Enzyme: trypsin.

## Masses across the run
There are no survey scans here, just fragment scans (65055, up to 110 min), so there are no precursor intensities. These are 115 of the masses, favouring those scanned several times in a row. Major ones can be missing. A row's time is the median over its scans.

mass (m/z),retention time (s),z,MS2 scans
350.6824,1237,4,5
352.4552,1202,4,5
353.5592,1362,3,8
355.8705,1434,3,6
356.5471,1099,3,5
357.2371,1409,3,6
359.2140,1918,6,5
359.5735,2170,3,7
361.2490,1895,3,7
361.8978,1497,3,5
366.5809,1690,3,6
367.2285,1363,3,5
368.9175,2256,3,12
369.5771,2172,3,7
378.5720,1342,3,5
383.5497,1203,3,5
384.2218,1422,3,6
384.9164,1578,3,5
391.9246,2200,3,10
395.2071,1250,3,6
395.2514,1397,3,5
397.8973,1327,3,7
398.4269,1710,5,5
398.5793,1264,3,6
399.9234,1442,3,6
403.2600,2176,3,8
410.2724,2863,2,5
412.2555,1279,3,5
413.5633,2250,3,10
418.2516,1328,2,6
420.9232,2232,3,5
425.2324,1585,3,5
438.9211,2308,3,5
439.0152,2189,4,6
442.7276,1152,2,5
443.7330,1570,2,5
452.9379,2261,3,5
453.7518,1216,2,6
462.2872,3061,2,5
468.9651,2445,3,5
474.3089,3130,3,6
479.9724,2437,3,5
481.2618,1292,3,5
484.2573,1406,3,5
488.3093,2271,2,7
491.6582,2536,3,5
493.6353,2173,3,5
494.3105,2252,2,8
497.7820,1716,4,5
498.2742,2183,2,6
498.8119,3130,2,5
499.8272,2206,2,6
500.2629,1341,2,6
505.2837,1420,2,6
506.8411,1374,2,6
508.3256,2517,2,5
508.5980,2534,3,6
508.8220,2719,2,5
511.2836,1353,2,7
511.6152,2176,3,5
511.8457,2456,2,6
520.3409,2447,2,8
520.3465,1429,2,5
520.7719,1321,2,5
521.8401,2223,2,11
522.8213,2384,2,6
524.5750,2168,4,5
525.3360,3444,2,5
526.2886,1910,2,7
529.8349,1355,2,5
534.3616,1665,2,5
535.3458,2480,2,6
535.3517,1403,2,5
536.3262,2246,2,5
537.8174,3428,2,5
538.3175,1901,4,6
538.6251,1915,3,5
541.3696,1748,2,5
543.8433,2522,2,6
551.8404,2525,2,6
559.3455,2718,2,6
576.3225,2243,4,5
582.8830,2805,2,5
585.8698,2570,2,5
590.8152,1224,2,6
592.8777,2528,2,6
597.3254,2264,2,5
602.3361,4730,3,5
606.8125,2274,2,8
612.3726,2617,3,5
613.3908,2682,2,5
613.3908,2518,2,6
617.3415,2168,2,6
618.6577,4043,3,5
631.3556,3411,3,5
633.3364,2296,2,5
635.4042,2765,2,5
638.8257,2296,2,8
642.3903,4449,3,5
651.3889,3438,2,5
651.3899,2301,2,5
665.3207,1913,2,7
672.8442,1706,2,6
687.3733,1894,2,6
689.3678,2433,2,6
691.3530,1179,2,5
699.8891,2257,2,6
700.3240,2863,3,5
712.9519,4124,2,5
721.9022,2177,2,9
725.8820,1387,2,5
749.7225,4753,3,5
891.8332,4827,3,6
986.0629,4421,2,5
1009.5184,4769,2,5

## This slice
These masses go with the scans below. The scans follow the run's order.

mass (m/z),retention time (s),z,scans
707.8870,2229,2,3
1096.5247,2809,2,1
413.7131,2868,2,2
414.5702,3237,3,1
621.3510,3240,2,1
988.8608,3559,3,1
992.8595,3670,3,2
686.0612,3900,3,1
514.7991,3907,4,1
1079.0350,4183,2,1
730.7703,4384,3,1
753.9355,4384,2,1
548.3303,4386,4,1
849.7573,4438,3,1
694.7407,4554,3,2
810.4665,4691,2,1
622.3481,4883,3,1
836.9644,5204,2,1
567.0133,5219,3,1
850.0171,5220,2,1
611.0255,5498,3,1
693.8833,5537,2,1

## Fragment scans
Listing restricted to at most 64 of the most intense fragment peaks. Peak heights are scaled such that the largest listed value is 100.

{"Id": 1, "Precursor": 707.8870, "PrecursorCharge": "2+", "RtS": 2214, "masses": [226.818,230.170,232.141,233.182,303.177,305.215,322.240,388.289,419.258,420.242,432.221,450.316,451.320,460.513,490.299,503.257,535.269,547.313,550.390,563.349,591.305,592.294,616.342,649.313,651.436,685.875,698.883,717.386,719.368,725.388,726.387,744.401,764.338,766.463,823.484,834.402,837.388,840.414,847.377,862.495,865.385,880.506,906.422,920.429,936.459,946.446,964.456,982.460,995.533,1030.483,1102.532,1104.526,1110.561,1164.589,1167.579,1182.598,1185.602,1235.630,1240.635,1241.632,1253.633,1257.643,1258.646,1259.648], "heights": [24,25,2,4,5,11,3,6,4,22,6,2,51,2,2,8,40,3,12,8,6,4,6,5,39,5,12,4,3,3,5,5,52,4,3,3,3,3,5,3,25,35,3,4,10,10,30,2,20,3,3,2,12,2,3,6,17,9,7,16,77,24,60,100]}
First choice: (tmtpro)-DDGGDTVK(tmtpro)
Confidence in the match: firm
Runners-up: none in contention
Peaks accounted for:
305.22,intact tag
420.24,b1
451.32,y1
535.27,b2
550.39,y2
592.29,b3
649.31,b4
651.44,y3
698.88,p-H2O^2
764.34,b5
766.46,y4
823.48,y5
837.39,a6
847.38,b6-H2O
862.50,y6-H2O
865.39,b6
880.51,y6
936.46,a7
946.45,b7-H2O
964.46,b7
995.53,y7

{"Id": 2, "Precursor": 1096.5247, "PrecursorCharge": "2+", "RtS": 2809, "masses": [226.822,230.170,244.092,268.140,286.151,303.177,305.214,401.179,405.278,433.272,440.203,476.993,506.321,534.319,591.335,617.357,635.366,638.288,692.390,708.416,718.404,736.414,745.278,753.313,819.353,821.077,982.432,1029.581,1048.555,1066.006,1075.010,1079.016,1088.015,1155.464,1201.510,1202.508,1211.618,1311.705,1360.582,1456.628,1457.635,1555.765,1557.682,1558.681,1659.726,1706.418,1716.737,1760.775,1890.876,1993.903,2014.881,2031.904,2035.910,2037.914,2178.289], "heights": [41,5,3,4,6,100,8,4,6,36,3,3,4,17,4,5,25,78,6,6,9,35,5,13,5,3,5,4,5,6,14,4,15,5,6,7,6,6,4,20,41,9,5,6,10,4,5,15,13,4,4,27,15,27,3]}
First choice: (tmtpro)-QTTTPGTGYVEDGYDQR
Confidence in the match: firm
Runners-up: none in contention
Peaks accounted for:
244.09,int(DQ)
286.15,y2-NH3
303.18,y2
305.21,intact tag
401.18,y3-NH3
405.28,a1
433.27,b1
506.32,a2
534.32,b2
617.36,b3-H2O
635.37,b3
638.29,y5
708.42,a4
718.40,b4-H2O
736.41,b4
753.31,y6
1048.56,b8
1088.02,p-NH3^2
1201.51,y10
1202.51,y10+i
1211.62,b9
1456.63,y13
1557.68,y14
1558.68,y14+i

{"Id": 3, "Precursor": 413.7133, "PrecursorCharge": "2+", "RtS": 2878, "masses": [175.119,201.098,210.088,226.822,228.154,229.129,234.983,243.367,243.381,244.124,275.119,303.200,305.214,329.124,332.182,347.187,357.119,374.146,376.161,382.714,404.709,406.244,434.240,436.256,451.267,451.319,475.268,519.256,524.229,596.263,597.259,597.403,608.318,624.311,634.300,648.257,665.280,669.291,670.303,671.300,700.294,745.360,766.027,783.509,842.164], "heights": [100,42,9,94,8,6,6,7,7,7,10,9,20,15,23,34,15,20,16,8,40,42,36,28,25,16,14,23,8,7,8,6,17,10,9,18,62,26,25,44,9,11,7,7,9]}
First choice: unassigned

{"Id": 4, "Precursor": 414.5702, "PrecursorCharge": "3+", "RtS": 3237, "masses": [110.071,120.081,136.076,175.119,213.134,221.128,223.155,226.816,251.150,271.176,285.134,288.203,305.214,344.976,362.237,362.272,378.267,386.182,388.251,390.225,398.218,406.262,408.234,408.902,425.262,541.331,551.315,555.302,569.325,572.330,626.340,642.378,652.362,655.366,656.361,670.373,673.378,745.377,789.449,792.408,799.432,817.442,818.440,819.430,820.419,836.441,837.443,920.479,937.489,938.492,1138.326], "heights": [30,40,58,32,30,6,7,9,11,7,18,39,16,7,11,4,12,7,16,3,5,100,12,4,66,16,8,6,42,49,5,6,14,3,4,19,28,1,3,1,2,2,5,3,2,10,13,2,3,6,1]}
First choice: (tmtpro)-TYTFHLR
Confidence in the match: firm
Runners-up: none in contention
Peaks accounted for:
110.07,Imm-H
120.08,Imm-F
136.08,Imm-Y
175.12,y1
213.13,y3^2
223.16,int(HL-CO)
251.15,int(HL)
271.18,y2-NH3
285.13,int(FH)
288.20,y2
305.21,intact tag
378.27,a1
386.18,int(TFH)
398.22,int(FHL)
406.26,b1
408.23,y3-NH3
425.26,y3
541.33,a2
551.32,b2-H2O
555.30,y4-NH3
569.33,b2
572.33,y4
642.38,a3
652.36,b3-H2O
655.37,y5-H2O
670.37,b3
673.38,y5
789.45,a4
799.43,b4-H2O
817.44,b4
836.44,y6

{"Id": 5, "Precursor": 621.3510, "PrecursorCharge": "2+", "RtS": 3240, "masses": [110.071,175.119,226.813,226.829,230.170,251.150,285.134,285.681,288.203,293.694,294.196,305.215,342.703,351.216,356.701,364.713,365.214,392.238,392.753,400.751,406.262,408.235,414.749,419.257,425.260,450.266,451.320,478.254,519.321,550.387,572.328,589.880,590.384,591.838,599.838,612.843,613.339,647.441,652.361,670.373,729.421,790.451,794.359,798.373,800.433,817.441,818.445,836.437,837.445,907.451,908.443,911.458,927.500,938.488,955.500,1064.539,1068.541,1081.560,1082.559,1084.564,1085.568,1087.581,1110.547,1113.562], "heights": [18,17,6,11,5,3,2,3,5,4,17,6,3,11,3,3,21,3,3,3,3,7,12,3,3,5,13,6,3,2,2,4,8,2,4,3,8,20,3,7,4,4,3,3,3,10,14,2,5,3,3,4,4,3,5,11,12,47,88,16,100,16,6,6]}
The same neutral mass as scan 4, in a different charge state and at about the same time. Recurring here: that scan's b1, b3, b4, y1, y2, y3, y4 and y6.
First choice: (tmtpro)-TYTFHLR
Confidence in the match: good
Runners-up: none in contention
Peaks accounted for:
110.07,Imm-H
175.12,y1
288.20,y2
305.22,intact tag
406.26,b1
408.24,y3-NH3
425.26,y3
572.33,y4
612.84,p-NH3^2
652.36,b3-H2O
670.37,b3
817.44,b4
836.44,y6

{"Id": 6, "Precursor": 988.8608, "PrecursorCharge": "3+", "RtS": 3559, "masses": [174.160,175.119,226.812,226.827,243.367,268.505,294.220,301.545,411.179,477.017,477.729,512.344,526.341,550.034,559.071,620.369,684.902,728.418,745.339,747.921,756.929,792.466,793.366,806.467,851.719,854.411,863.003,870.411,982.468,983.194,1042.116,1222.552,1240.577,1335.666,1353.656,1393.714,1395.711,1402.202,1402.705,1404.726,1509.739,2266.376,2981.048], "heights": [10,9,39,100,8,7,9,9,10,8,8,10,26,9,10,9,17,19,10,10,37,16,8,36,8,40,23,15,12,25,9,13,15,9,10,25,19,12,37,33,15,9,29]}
First choice: unassigned

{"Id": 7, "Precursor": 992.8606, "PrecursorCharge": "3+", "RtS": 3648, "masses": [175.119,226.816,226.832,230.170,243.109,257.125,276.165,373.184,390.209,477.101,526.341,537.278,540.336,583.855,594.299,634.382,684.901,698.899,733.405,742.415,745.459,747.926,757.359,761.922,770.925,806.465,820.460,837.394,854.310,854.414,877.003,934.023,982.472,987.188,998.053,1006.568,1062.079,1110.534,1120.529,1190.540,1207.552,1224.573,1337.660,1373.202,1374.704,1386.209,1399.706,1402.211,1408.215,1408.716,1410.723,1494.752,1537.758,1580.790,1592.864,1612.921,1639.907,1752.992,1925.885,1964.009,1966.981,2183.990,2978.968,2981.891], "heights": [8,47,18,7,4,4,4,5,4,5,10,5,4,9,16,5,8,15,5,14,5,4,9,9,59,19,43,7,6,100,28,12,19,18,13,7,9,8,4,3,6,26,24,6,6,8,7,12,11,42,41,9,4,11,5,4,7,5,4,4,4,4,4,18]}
First choice: (tmtpro)-GK(tmtpro)GTVS(fo)TESGVLNQQPYGFNTR
Confidence in the match: fair
Runners-up: none in contention
Peaks accounted for:
175.12,y1
243.11,int(NQ)
257.13,int(QQ)
276.17,y2
373.18,y3-NH3
390.21,y3
526.34,b5^2
537.28,y4
583.86,b6^2
594.30,y5
634.38,b7^2
698.90,b8^2
733.41,b9-H2O^2
742.42,b9^2
757.36,y6
761.92,b10-H2O^2
770.93,b10^2
820.46,b11^2
837.39,y7-NH3
854.41,y7
877.00,b12^2
934.02,b13^2
982.47,y8
987.19,p-NH3^3
998.05,b14^2
1062.08,b15^2
1110.53,y9
1207.55,y10-NH3
1224.57,y10
1337.66,y11
1580.79,y14
1639.91,b11
1752.99,b12
1925.89,y17

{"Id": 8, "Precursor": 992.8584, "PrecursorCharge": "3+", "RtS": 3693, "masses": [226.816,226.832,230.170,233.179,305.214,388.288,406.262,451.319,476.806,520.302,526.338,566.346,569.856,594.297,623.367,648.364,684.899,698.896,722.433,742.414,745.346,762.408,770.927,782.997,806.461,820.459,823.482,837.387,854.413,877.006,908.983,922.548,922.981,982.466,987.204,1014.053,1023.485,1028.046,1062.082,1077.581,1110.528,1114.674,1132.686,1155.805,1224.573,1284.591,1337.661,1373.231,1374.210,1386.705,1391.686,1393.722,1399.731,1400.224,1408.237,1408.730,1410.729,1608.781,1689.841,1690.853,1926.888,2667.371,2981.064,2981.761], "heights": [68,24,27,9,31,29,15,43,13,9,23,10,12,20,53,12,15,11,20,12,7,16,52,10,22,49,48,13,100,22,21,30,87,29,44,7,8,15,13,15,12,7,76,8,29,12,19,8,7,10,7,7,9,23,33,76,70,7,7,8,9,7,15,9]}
First choice: (tmtpro)-GK(tmtpro)GTVSTES(fo)GVLNQQPYGFNTR
Confidence in the match: good
Runners-up: none in contention
Peaks accounted for:
305.21,intact tag
476.81,b4^2
526.34,b5^2
569.86,b6^2
594.30,y5
684.90,b8^2
742.41,b9^2
762.41,b10-NH3^2
770.93,b10^2
820.46,b11^2
837.39,y7-NH3
854.41,y7
877.01,b12^2
982.47,y8
1062.08,b15^2
1110.53,y9
1224.57,y10
1337.66,y11
1608.78,y14

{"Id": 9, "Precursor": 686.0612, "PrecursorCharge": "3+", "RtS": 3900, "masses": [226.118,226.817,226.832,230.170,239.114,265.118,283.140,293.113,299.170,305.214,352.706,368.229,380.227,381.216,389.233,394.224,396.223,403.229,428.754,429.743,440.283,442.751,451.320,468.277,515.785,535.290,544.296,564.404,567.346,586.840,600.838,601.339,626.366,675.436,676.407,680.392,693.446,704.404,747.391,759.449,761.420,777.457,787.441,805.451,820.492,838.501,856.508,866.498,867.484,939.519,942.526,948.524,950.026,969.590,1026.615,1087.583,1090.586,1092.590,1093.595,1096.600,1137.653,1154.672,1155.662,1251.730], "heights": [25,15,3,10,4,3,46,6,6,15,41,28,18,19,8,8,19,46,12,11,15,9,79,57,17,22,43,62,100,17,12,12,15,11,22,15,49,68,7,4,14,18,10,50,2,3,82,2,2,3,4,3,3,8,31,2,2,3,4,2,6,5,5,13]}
First choice: (tmtpro)-YVHTPQGIYELK(tmtpro)
Confidence in the match: firm
Runners-up: none in contention
Peaks accounted for:
226.12,int(PQ)
239.11,int(HT)
265.12,int(YE-CO)
283.14,int(PQG)
293.11,int(YE)
299.17,int(QGI)
305.21,intact tag
352.71,b3^2
394.22,b4-H2O^2
396.22,int(PQGI)
403.23,b4^2
428.75,y4^2
440.28,a1
442.75,b5-H2O^2
451.32,y1
468.28,b1
515.79,b6^2
535.29,b7-H2O^2
544.30,b7^2
564.40,y2
567.35,b2
600.84,b8^2
601.34,b8^2+i
626.37,y8^2
675.44,y3-H2O
676.41,a3
680.39,p-NH3^3
693.45,y3
704.40,b3
777.46,a4
787.44,b4-H2O
805.45,b4
838.50,y4-H2O
856.51,y4
969.59,y5
1026.62,y6
1087.58,b7
1137.65,y7-NH3
1154.67,y7
1251.73,y8

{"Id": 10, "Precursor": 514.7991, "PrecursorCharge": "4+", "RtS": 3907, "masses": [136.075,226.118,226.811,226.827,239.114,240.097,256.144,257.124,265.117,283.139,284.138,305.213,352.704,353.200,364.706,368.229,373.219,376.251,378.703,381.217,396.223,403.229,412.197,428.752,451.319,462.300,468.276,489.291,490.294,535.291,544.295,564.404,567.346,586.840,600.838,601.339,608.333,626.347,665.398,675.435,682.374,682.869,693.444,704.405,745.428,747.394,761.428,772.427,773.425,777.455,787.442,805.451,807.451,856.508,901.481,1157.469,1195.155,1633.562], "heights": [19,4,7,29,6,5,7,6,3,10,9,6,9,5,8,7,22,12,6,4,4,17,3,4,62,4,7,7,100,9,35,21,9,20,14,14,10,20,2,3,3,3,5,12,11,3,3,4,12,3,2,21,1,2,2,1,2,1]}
The same neutral mass as scan 9, in a different charge state and at about the same time. The peaks in common include that scan's b4, b4^2, b7^2, b8^2, y1, y2, y3 and y4.
First choice: (tmtpro)-YVHTPQGIYELK(tmtpro)
Confidence in the match: firm
Runners-up: none in contention
Peaks accounted for:
136.08,Imm-Y
226.12,int(PQ)
239.11,int(HT)
283.14,int(PQG)
305.21,intact tag
352.70,b3^2
396.22,int(PQGI)
403.23,b4^2
451.32,y1
468.28,b1
535.29,b7-H2O^2
544.30,b7^2
564.40,y2
567.35,b2
600.84,b8^2
601.34,b8^2+i
675.44,y3-H2O
682.37,b9^2
693.44,y3
704.41,b3
777.46,a4
787.44,b4-H2O
805.45,b4
856.51,y4

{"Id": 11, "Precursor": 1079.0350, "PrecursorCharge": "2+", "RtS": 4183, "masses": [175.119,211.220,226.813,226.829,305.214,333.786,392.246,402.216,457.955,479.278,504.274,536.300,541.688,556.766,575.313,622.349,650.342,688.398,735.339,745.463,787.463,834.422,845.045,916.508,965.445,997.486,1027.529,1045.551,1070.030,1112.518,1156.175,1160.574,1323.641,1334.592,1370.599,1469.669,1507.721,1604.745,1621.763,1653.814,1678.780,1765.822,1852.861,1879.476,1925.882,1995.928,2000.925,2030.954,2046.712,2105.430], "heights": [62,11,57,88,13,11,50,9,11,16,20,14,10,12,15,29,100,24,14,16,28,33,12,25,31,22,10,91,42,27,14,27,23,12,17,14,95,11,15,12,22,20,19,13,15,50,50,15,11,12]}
First choice: (tmtpro)-SSGNPSYDEEVLATIDR
Confidence in the match: firm
Runners-up: none in contention
Peaks accounted for:
175.12,y1
305.21,intact tag
392.25,b1
479.28,b2
504.27,y4
536.30,b3
575.31,y5
622.35,a4
650.34,b4
688.40,y6
787.46,y7
834.42,b6
916.51,y8
997.49,b7
1027.53,y9-H2O
1045.55,y9
1070.03,p-H2O^2
1112.52,b8
1160.57,y10
1323.64,y11
1370.60,b10
1469.67,b11
1507.72,y13
1604.75,y14-NH3
1621.76,y14
1678.78,y15
1765.82,y16

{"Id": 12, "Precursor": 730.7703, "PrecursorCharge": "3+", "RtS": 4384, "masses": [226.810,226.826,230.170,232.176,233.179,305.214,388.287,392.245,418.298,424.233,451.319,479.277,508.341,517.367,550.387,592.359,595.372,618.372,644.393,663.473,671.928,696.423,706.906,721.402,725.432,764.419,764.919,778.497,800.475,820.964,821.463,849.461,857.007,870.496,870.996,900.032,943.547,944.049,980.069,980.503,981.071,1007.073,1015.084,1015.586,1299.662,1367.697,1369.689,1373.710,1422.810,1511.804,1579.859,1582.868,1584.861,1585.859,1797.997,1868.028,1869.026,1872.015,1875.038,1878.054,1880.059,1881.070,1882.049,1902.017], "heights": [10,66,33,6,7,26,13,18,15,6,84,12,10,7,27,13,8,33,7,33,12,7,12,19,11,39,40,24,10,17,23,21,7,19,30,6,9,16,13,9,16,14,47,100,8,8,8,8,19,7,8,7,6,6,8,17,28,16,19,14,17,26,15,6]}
First choice: (tmtpro)-SSLEQMK(tmtpro)DLVK(tmtpro)
Confidence in the match: firm
Runners-up: none in contention
Peaks accounted for:
305.21,intact tag
392.25,b1
451.32,y1
479.28,b2
550.39,y2
592.36,b3
663.47,y3
706.91,b7^2
721.40,b4
764.42,b8^2
764.92,b8^2+i
778.50,y4
820.96,b9^2
821.46,a5
849.46,b5
870.50,b10^2
871.00,b10^2+i
900.03,y10^2
980.50,b6

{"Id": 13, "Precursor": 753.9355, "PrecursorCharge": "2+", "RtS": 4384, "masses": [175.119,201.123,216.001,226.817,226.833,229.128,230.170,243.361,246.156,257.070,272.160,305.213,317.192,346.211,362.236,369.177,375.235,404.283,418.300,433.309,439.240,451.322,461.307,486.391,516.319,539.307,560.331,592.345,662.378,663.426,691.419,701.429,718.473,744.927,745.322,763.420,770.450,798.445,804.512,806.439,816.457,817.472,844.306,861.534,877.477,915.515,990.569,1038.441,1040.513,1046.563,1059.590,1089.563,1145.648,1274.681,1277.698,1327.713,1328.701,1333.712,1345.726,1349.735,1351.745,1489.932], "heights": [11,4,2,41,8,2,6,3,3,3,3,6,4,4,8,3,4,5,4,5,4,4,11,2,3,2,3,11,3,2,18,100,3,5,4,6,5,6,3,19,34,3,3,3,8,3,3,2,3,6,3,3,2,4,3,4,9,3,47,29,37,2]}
First choice: (tmtpro)-GVMVN(deam)ALSLAAR
Confidence in the match: firm
Runners-up: none in contention
Peaks accounted for:
175.12,y1
201.12,int(LS)
229.13,y2-NH3
246.16,y2
272.16,int(ALS)
305.21,intact tag
317.19,y3
362.24,b1
433.31,a2
461.31,b2
592.35,b3
691.42,b4
701.43,y7
744.93,p-H2O^2
798.45,y8-H2O
806.44,b5
816.46,y8
877.48,b6
990.57,b7
1046.56,y10
1059.59,b8-H2O

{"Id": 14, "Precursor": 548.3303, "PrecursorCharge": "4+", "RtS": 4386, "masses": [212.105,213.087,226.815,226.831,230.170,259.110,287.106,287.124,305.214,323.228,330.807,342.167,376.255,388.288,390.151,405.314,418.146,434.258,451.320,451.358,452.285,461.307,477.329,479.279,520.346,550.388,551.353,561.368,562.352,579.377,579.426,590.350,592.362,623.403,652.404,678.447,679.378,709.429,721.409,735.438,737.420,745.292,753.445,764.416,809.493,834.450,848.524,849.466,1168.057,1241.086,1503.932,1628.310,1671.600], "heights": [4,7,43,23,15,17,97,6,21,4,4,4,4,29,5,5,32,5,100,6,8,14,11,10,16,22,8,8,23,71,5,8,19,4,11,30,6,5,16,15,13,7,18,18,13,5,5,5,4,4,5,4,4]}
The same neutral mass as scan 12, in a different charge state and at about the same time. Shared peaks include that scan's b2, b3, b4, b5, b8^2, y1 and y2.
First choice: (tmtpro)-SSLEQMK(tmtpro)DLVK(tmtpro)
Confidence in the match: firm
Runners-up: none in contention
Peaks accounted for:
305.21,intact tag
451.32,y1
479.28,b2
550.39,y2
592.36,b3
679.38,int(MK(tmtpro)D)
721.41,b4
764.42,b8^2
849.47,b5

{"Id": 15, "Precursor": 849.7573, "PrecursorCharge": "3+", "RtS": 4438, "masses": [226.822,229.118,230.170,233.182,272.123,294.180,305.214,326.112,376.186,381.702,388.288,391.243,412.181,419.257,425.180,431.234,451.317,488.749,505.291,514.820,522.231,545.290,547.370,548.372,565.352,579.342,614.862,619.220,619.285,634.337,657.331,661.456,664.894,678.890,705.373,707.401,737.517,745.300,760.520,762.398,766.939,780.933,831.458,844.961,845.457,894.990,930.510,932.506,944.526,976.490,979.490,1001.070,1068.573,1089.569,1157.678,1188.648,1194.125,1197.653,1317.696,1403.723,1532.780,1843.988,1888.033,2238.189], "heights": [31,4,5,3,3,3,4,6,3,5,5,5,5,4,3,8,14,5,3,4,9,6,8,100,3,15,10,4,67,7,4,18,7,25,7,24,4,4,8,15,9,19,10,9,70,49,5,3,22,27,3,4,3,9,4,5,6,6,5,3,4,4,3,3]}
First choice: (tmtpro)-AEEAGVDLVEISPNAEPPVC(triox)R
Confidence in the match: good
Runners-up: none in contention
Peaks accounted for:
272.12,int(GVD)
294.18,int(PPV)
305.21,intact tag
326.11,y2
412.18,int(PNAE)
425.18,y3
505.29,b2
522.23,y4
619.29,y5
634.34,b3
705.37,b4
762.40,b5
976.49,b7
1089.57,b8
1188.65,b9
1317.70,b10

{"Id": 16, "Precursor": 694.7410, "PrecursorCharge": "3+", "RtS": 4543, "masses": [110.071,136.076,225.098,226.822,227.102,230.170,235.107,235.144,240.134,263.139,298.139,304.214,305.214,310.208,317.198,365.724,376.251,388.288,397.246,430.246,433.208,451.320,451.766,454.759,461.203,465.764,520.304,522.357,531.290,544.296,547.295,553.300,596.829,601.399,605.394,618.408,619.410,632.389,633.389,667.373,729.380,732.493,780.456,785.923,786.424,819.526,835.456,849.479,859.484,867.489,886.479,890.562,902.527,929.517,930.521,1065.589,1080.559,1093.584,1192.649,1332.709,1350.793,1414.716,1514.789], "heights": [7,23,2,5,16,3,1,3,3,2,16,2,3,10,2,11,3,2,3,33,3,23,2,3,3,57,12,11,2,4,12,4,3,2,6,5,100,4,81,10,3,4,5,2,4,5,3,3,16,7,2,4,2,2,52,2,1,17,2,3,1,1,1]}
First choice: (tmtpro)-ASGLPEAYVASLPAK(tmtpro)
Confidence in the match: firm
Runners-up: none in contention
Peaks accounted for:
136.08,Imm-Y
227.10,int(PE)
235.11,int(AY)
235.14,int(YV-CO)
263.14,int(YV)
298.14,int(PEA)
305.21,intact tag
310.21,y3^2
376.25,b1
451.32,y1
461.20,int(PEAY)
520.30,b3
522.36,y2
601.40,y3-H2O
605.39,a4
619.41,y3
633.39,b4
732.49,y4
819.53,y5
859.48,b6
890.56,y6
902.53,a7
930.52,b7
1065.59,a8
1093.58,b8
1192.65,b9
1332.71,b11-H2O
Likely co-fragmented peptide: (tmtpro)-SGAFISHTVLYTLGDDADRK(tmtpro), 4+, precursor 694.38. Ions: b4 667.37, b5 780.46, b6 867.49, y7 1080.56

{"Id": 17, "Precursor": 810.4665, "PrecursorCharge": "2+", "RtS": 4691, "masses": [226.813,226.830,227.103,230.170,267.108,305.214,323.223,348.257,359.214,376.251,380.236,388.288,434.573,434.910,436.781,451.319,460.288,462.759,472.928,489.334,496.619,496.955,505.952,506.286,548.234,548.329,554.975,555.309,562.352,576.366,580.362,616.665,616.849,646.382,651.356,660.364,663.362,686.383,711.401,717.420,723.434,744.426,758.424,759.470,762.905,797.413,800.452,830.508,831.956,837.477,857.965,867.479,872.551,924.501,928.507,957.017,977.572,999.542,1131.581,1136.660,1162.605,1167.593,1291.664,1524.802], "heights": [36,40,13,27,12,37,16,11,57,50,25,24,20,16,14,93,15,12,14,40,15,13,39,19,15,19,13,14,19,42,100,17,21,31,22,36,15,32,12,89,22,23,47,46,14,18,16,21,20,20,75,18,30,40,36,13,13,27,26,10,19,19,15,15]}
First choice: (tmtpro)-ALSFNSQDK(tmtpro) isolated at M+2
Confidence in the match: good
Runners-up: none in contention
Peaks accounted for:
305.21,intact tag
348.26,a1
376.25,b1
451.32,y1
489.33,b2
548.33,y2-H2O
576.37,b3
723.43,b4
800.45,p-H2O^2
837.48,b5
924.50,b6
1167.59,b8

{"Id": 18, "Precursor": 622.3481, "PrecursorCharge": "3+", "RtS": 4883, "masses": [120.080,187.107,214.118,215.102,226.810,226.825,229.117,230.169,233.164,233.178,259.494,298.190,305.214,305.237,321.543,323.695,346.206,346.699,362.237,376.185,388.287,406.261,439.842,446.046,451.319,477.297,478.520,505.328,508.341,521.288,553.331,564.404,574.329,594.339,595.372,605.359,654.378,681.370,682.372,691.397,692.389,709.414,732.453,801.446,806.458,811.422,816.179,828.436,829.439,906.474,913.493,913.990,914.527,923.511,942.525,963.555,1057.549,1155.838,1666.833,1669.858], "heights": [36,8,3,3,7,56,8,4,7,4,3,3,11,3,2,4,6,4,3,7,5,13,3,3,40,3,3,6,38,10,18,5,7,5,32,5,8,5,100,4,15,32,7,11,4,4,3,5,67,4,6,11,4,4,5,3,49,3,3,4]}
First choice: (tmtpro)-TFEFLDVNSGK(tmtpro)
Confidence in the match: firm
Runners-up: none in contention
Peaks accounted for:
120.08,Imm-F
187.11,int(DV-CO)
214.12,int(VN)
215.10,int(DV)
229.12,int(LD)
298.19,y3^2
305.21,intact tag
346.21,y4-H2O^2
346.70,y4-NH3^2
376.19,int(FLD)
406.26,b1
451.32,y1
508.34,y2
553.33,b2
595.37,y3
654.38,a3
682.37,b3
692.39,y4-NH3
709.41,y4
801.45,a4
811.42,b4-H2O
829.44,b4
914.53,a5
923.51,y6
942.53,b5
1057.55,b6

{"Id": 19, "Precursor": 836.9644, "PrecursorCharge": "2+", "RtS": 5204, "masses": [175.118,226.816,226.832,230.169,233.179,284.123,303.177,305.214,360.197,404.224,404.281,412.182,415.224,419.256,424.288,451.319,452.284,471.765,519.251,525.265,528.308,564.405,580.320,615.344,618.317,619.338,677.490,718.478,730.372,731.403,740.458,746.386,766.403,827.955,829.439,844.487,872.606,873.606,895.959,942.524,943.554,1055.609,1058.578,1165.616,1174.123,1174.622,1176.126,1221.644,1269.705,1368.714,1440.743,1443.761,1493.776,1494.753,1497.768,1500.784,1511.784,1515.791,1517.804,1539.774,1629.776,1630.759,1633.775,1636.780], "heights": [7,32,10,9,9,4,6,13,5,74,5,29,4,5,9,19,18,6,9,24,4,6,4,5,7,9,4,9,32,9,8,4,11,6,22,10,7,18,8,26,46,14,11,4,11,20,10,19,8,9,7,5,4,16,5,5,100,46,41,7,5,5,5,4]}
First choice: (tmtpro)-FYDVLLVDTAGR
Confidence in the match: firm
Runners-up: none in contention
Peaks accounted for:
175.12,y1
303.18,y3
305.21,intact tag
404.22,y4
424.29,a1
452.28,b1
519.25,y5
615.34,b2
618.32,y6
730.37,b3
731.40,y7
827.96,p-H2O^2
829.44,b4
844.49,y8
942.52,b5
943.55,y9
1055.61,b6
1058.58,y10
1221.64,y11
1269.71,b8

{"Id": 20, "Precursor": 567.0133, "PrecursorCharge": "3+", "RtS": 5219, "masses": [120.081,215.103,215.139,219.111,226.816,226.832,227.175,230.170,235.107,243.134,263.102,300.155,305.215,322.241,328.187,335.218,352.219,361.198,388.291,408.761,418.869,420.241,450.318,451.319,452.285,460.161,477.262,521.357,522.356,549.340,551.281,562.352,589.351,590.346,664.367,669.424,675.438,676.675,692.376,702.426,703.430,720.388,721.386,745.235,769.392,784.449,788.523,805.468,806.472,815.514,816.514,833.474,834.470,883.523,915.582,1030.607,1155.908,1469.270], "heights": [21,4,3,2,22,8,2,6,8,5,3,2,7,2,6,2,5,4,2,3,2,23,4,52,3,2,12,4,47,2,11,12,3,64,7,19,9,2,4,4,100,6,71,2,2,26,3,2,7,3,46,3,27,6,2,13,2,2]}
First choice: (tmtpro)-N(deam)GILLVDFAK(tmtpro)
Confidence in the match: firm
Runners-up: none in contention
Peaks accounted for:
120.08,Imm-F
215.10,int(VD)
219.11,int(FA)
227.18,int(IL)
235.11,int(DF-CO)
263.10,int(DF)
305.22,intact tag
328.19,int(LVD)
335.22,y3^2
420.24,b1
451.32,y1
477.26,b2
522.36,y2
562.35,a3
590.35,b3
669.42,y3
675.44,a4
703.43,b4
784.45,y4
788.52,a5
816.51,b5
883.52,y5
915.58,b6
1030.61,b7

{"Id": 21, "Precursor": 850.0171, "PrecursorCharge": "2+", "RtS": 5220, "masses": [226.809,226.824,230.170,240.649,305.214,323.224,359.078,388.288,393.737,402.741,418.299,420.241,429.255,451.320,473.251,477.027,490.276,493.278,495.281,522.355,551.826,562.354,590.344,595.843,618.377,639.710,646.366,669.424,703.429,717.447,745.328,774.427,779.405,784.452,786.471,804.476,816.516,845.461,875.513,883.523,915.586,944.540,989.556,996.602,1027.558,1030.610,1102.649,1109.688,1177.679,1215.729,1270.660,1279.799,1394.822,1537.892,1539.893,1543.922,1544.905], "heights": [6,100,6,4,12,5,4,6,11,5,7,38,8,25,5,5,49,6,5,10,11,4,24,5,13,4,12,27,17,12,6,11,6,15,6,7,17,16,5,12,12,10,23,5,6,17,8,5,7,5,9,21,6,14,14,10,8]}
The same neutral mass as scan 20, in a different charge state and at about the same time. Recurring here: scan 20's b5, b6, b7, y1, y2, y3, y4 and y5.
First choice: (tmtpro)-N(deam)GILLVDFAK(tmtpro)
Confidence in the match: firm
Runners-up: none in contention
Peaks accounted for:
305.21,intact tag
420.24,b1
451.32,y1
522.36,y2
562.35,a3
590.34,b3
669.42,y3
703.43,b4
784.45,y4
816.52,b5
883.52,y5
915.59,b6
996.60,y6
1030.61,b7
1109.69,y7
1177.68,b8
1279.80,y9

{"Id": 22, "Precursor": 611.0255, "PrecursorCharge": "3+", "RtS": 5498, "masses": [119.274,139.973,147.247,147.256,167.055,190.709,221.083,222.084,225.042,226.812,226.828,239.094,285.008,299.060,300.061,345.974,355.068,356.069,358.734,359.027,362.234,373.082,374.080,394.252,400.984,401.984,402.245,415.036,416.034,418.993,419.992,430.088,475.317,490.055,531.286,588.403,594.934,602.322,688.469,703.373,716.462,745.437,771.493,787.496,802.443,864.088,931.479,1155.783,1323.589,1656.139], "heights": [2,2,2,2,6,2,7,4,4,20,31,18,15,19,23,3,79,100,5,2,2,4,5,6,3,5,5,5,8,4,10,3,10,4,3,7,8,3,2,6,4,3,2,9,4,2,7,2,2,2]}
First choice: (tmtpro)-GIIQAIEVTAEGIGR
Confidence in the match: good
Runners-up: none in contention
Peaks accounted for:
362.23,b1
402.25,y4
475.32,b2
531.29,y5
588.40,b3
602.32,y6
688.47,a4
703.37,y7
716.46,b4
787.50,b5
802.44,y8
931.48,y9

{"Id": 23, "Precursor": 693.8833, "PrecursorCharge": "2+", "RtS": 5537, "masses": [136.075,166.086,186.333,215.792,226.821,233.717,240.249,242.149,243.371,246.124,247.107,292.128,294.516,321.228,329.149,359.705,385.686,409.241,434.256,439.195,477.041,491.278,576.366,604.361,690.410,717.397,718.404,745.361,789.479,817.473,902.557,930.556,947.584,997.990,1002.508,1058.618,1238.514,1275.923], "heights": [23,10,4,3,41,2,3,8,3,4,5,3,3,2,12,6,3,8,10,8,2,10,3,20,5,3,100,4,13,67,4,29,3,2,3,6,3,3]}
First choice: (tmtpro)-EGLNVLQYF
Confidence in the match: firm
Runners-up: none in contention
Peaks accounted for:
136.08,Imm-Y
166.09,y1
242.15,int(LQ)
292.13,int(QY)
329.15,y2
434.26,b1
439.20,y3-H2O
491.28,b2
576.37,a3
604.36,b3
690.41,a4
718.40,b4
789.48,a5
817.47,b5
902.56,a6
930.56,b6
1058.62,b7

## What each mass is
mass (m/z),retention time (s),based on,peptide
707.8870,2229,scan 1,(tmtpro)-DDGGDTVK(tmtpro)
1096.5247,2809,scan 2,(tmtpro)-QTTTPGTGYVEDGYDQR
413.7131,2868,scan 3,unlabelled
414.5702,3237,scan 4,(tmtpro)-TYTFHLR
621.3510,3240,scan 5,(tmtpro)-TYTFHLR
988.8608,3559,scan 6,unlabelled
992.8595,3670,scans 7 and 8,(tmtpro)-GK(tmtpro)GTVSTES(fo)GVLNQQPYGFNTR
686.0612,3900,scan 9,(tmtpro)-YVHTPQGIYELK(tmtpro)
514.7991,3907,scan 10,(tmtpro)-YVHTPQGIYELK(tmtpro)
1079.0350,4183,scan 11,(tmtpro)-SSGNPSYDEEVLATIDR
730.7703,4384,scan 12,(tmtpro)-SSLEQMK(tmtpro)DLVK(tmtpro)
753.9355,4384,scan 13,(tmtpro)-GVMVN(deam)ALSLAAR
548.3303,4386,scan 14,(tmtpro)-SSLEQMK(tmtpro)DLVK(tmtpro)
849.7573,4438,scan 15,(tmtpro)-AEEAGVDLVEISPNAEPPVC(triox)R
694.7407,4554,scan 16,(tmtpro)-ASGLPEAYVASLPAK(tmtpro)
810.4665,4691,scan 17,(tmtpro)-ALSFNSQDK(tmtpro) isolated at M+2
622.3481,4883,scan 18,(tmtpro)-TFEFLDVNSGK(tmtpro)
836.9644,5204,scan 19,(tmtpro)-FYDVLLVDTAGR
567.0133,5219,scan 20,(tmtpro)-N(deam)GILLVDFAK(tmtpro)
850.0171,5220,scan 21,(tmtpro)-N(deam)GILLVDFAK(tmtpro)
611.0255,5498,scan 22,(tmtpro)-GIIQAIEVTAEGIGR
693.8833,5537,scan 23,(tmtpro)-EGLNVLQYF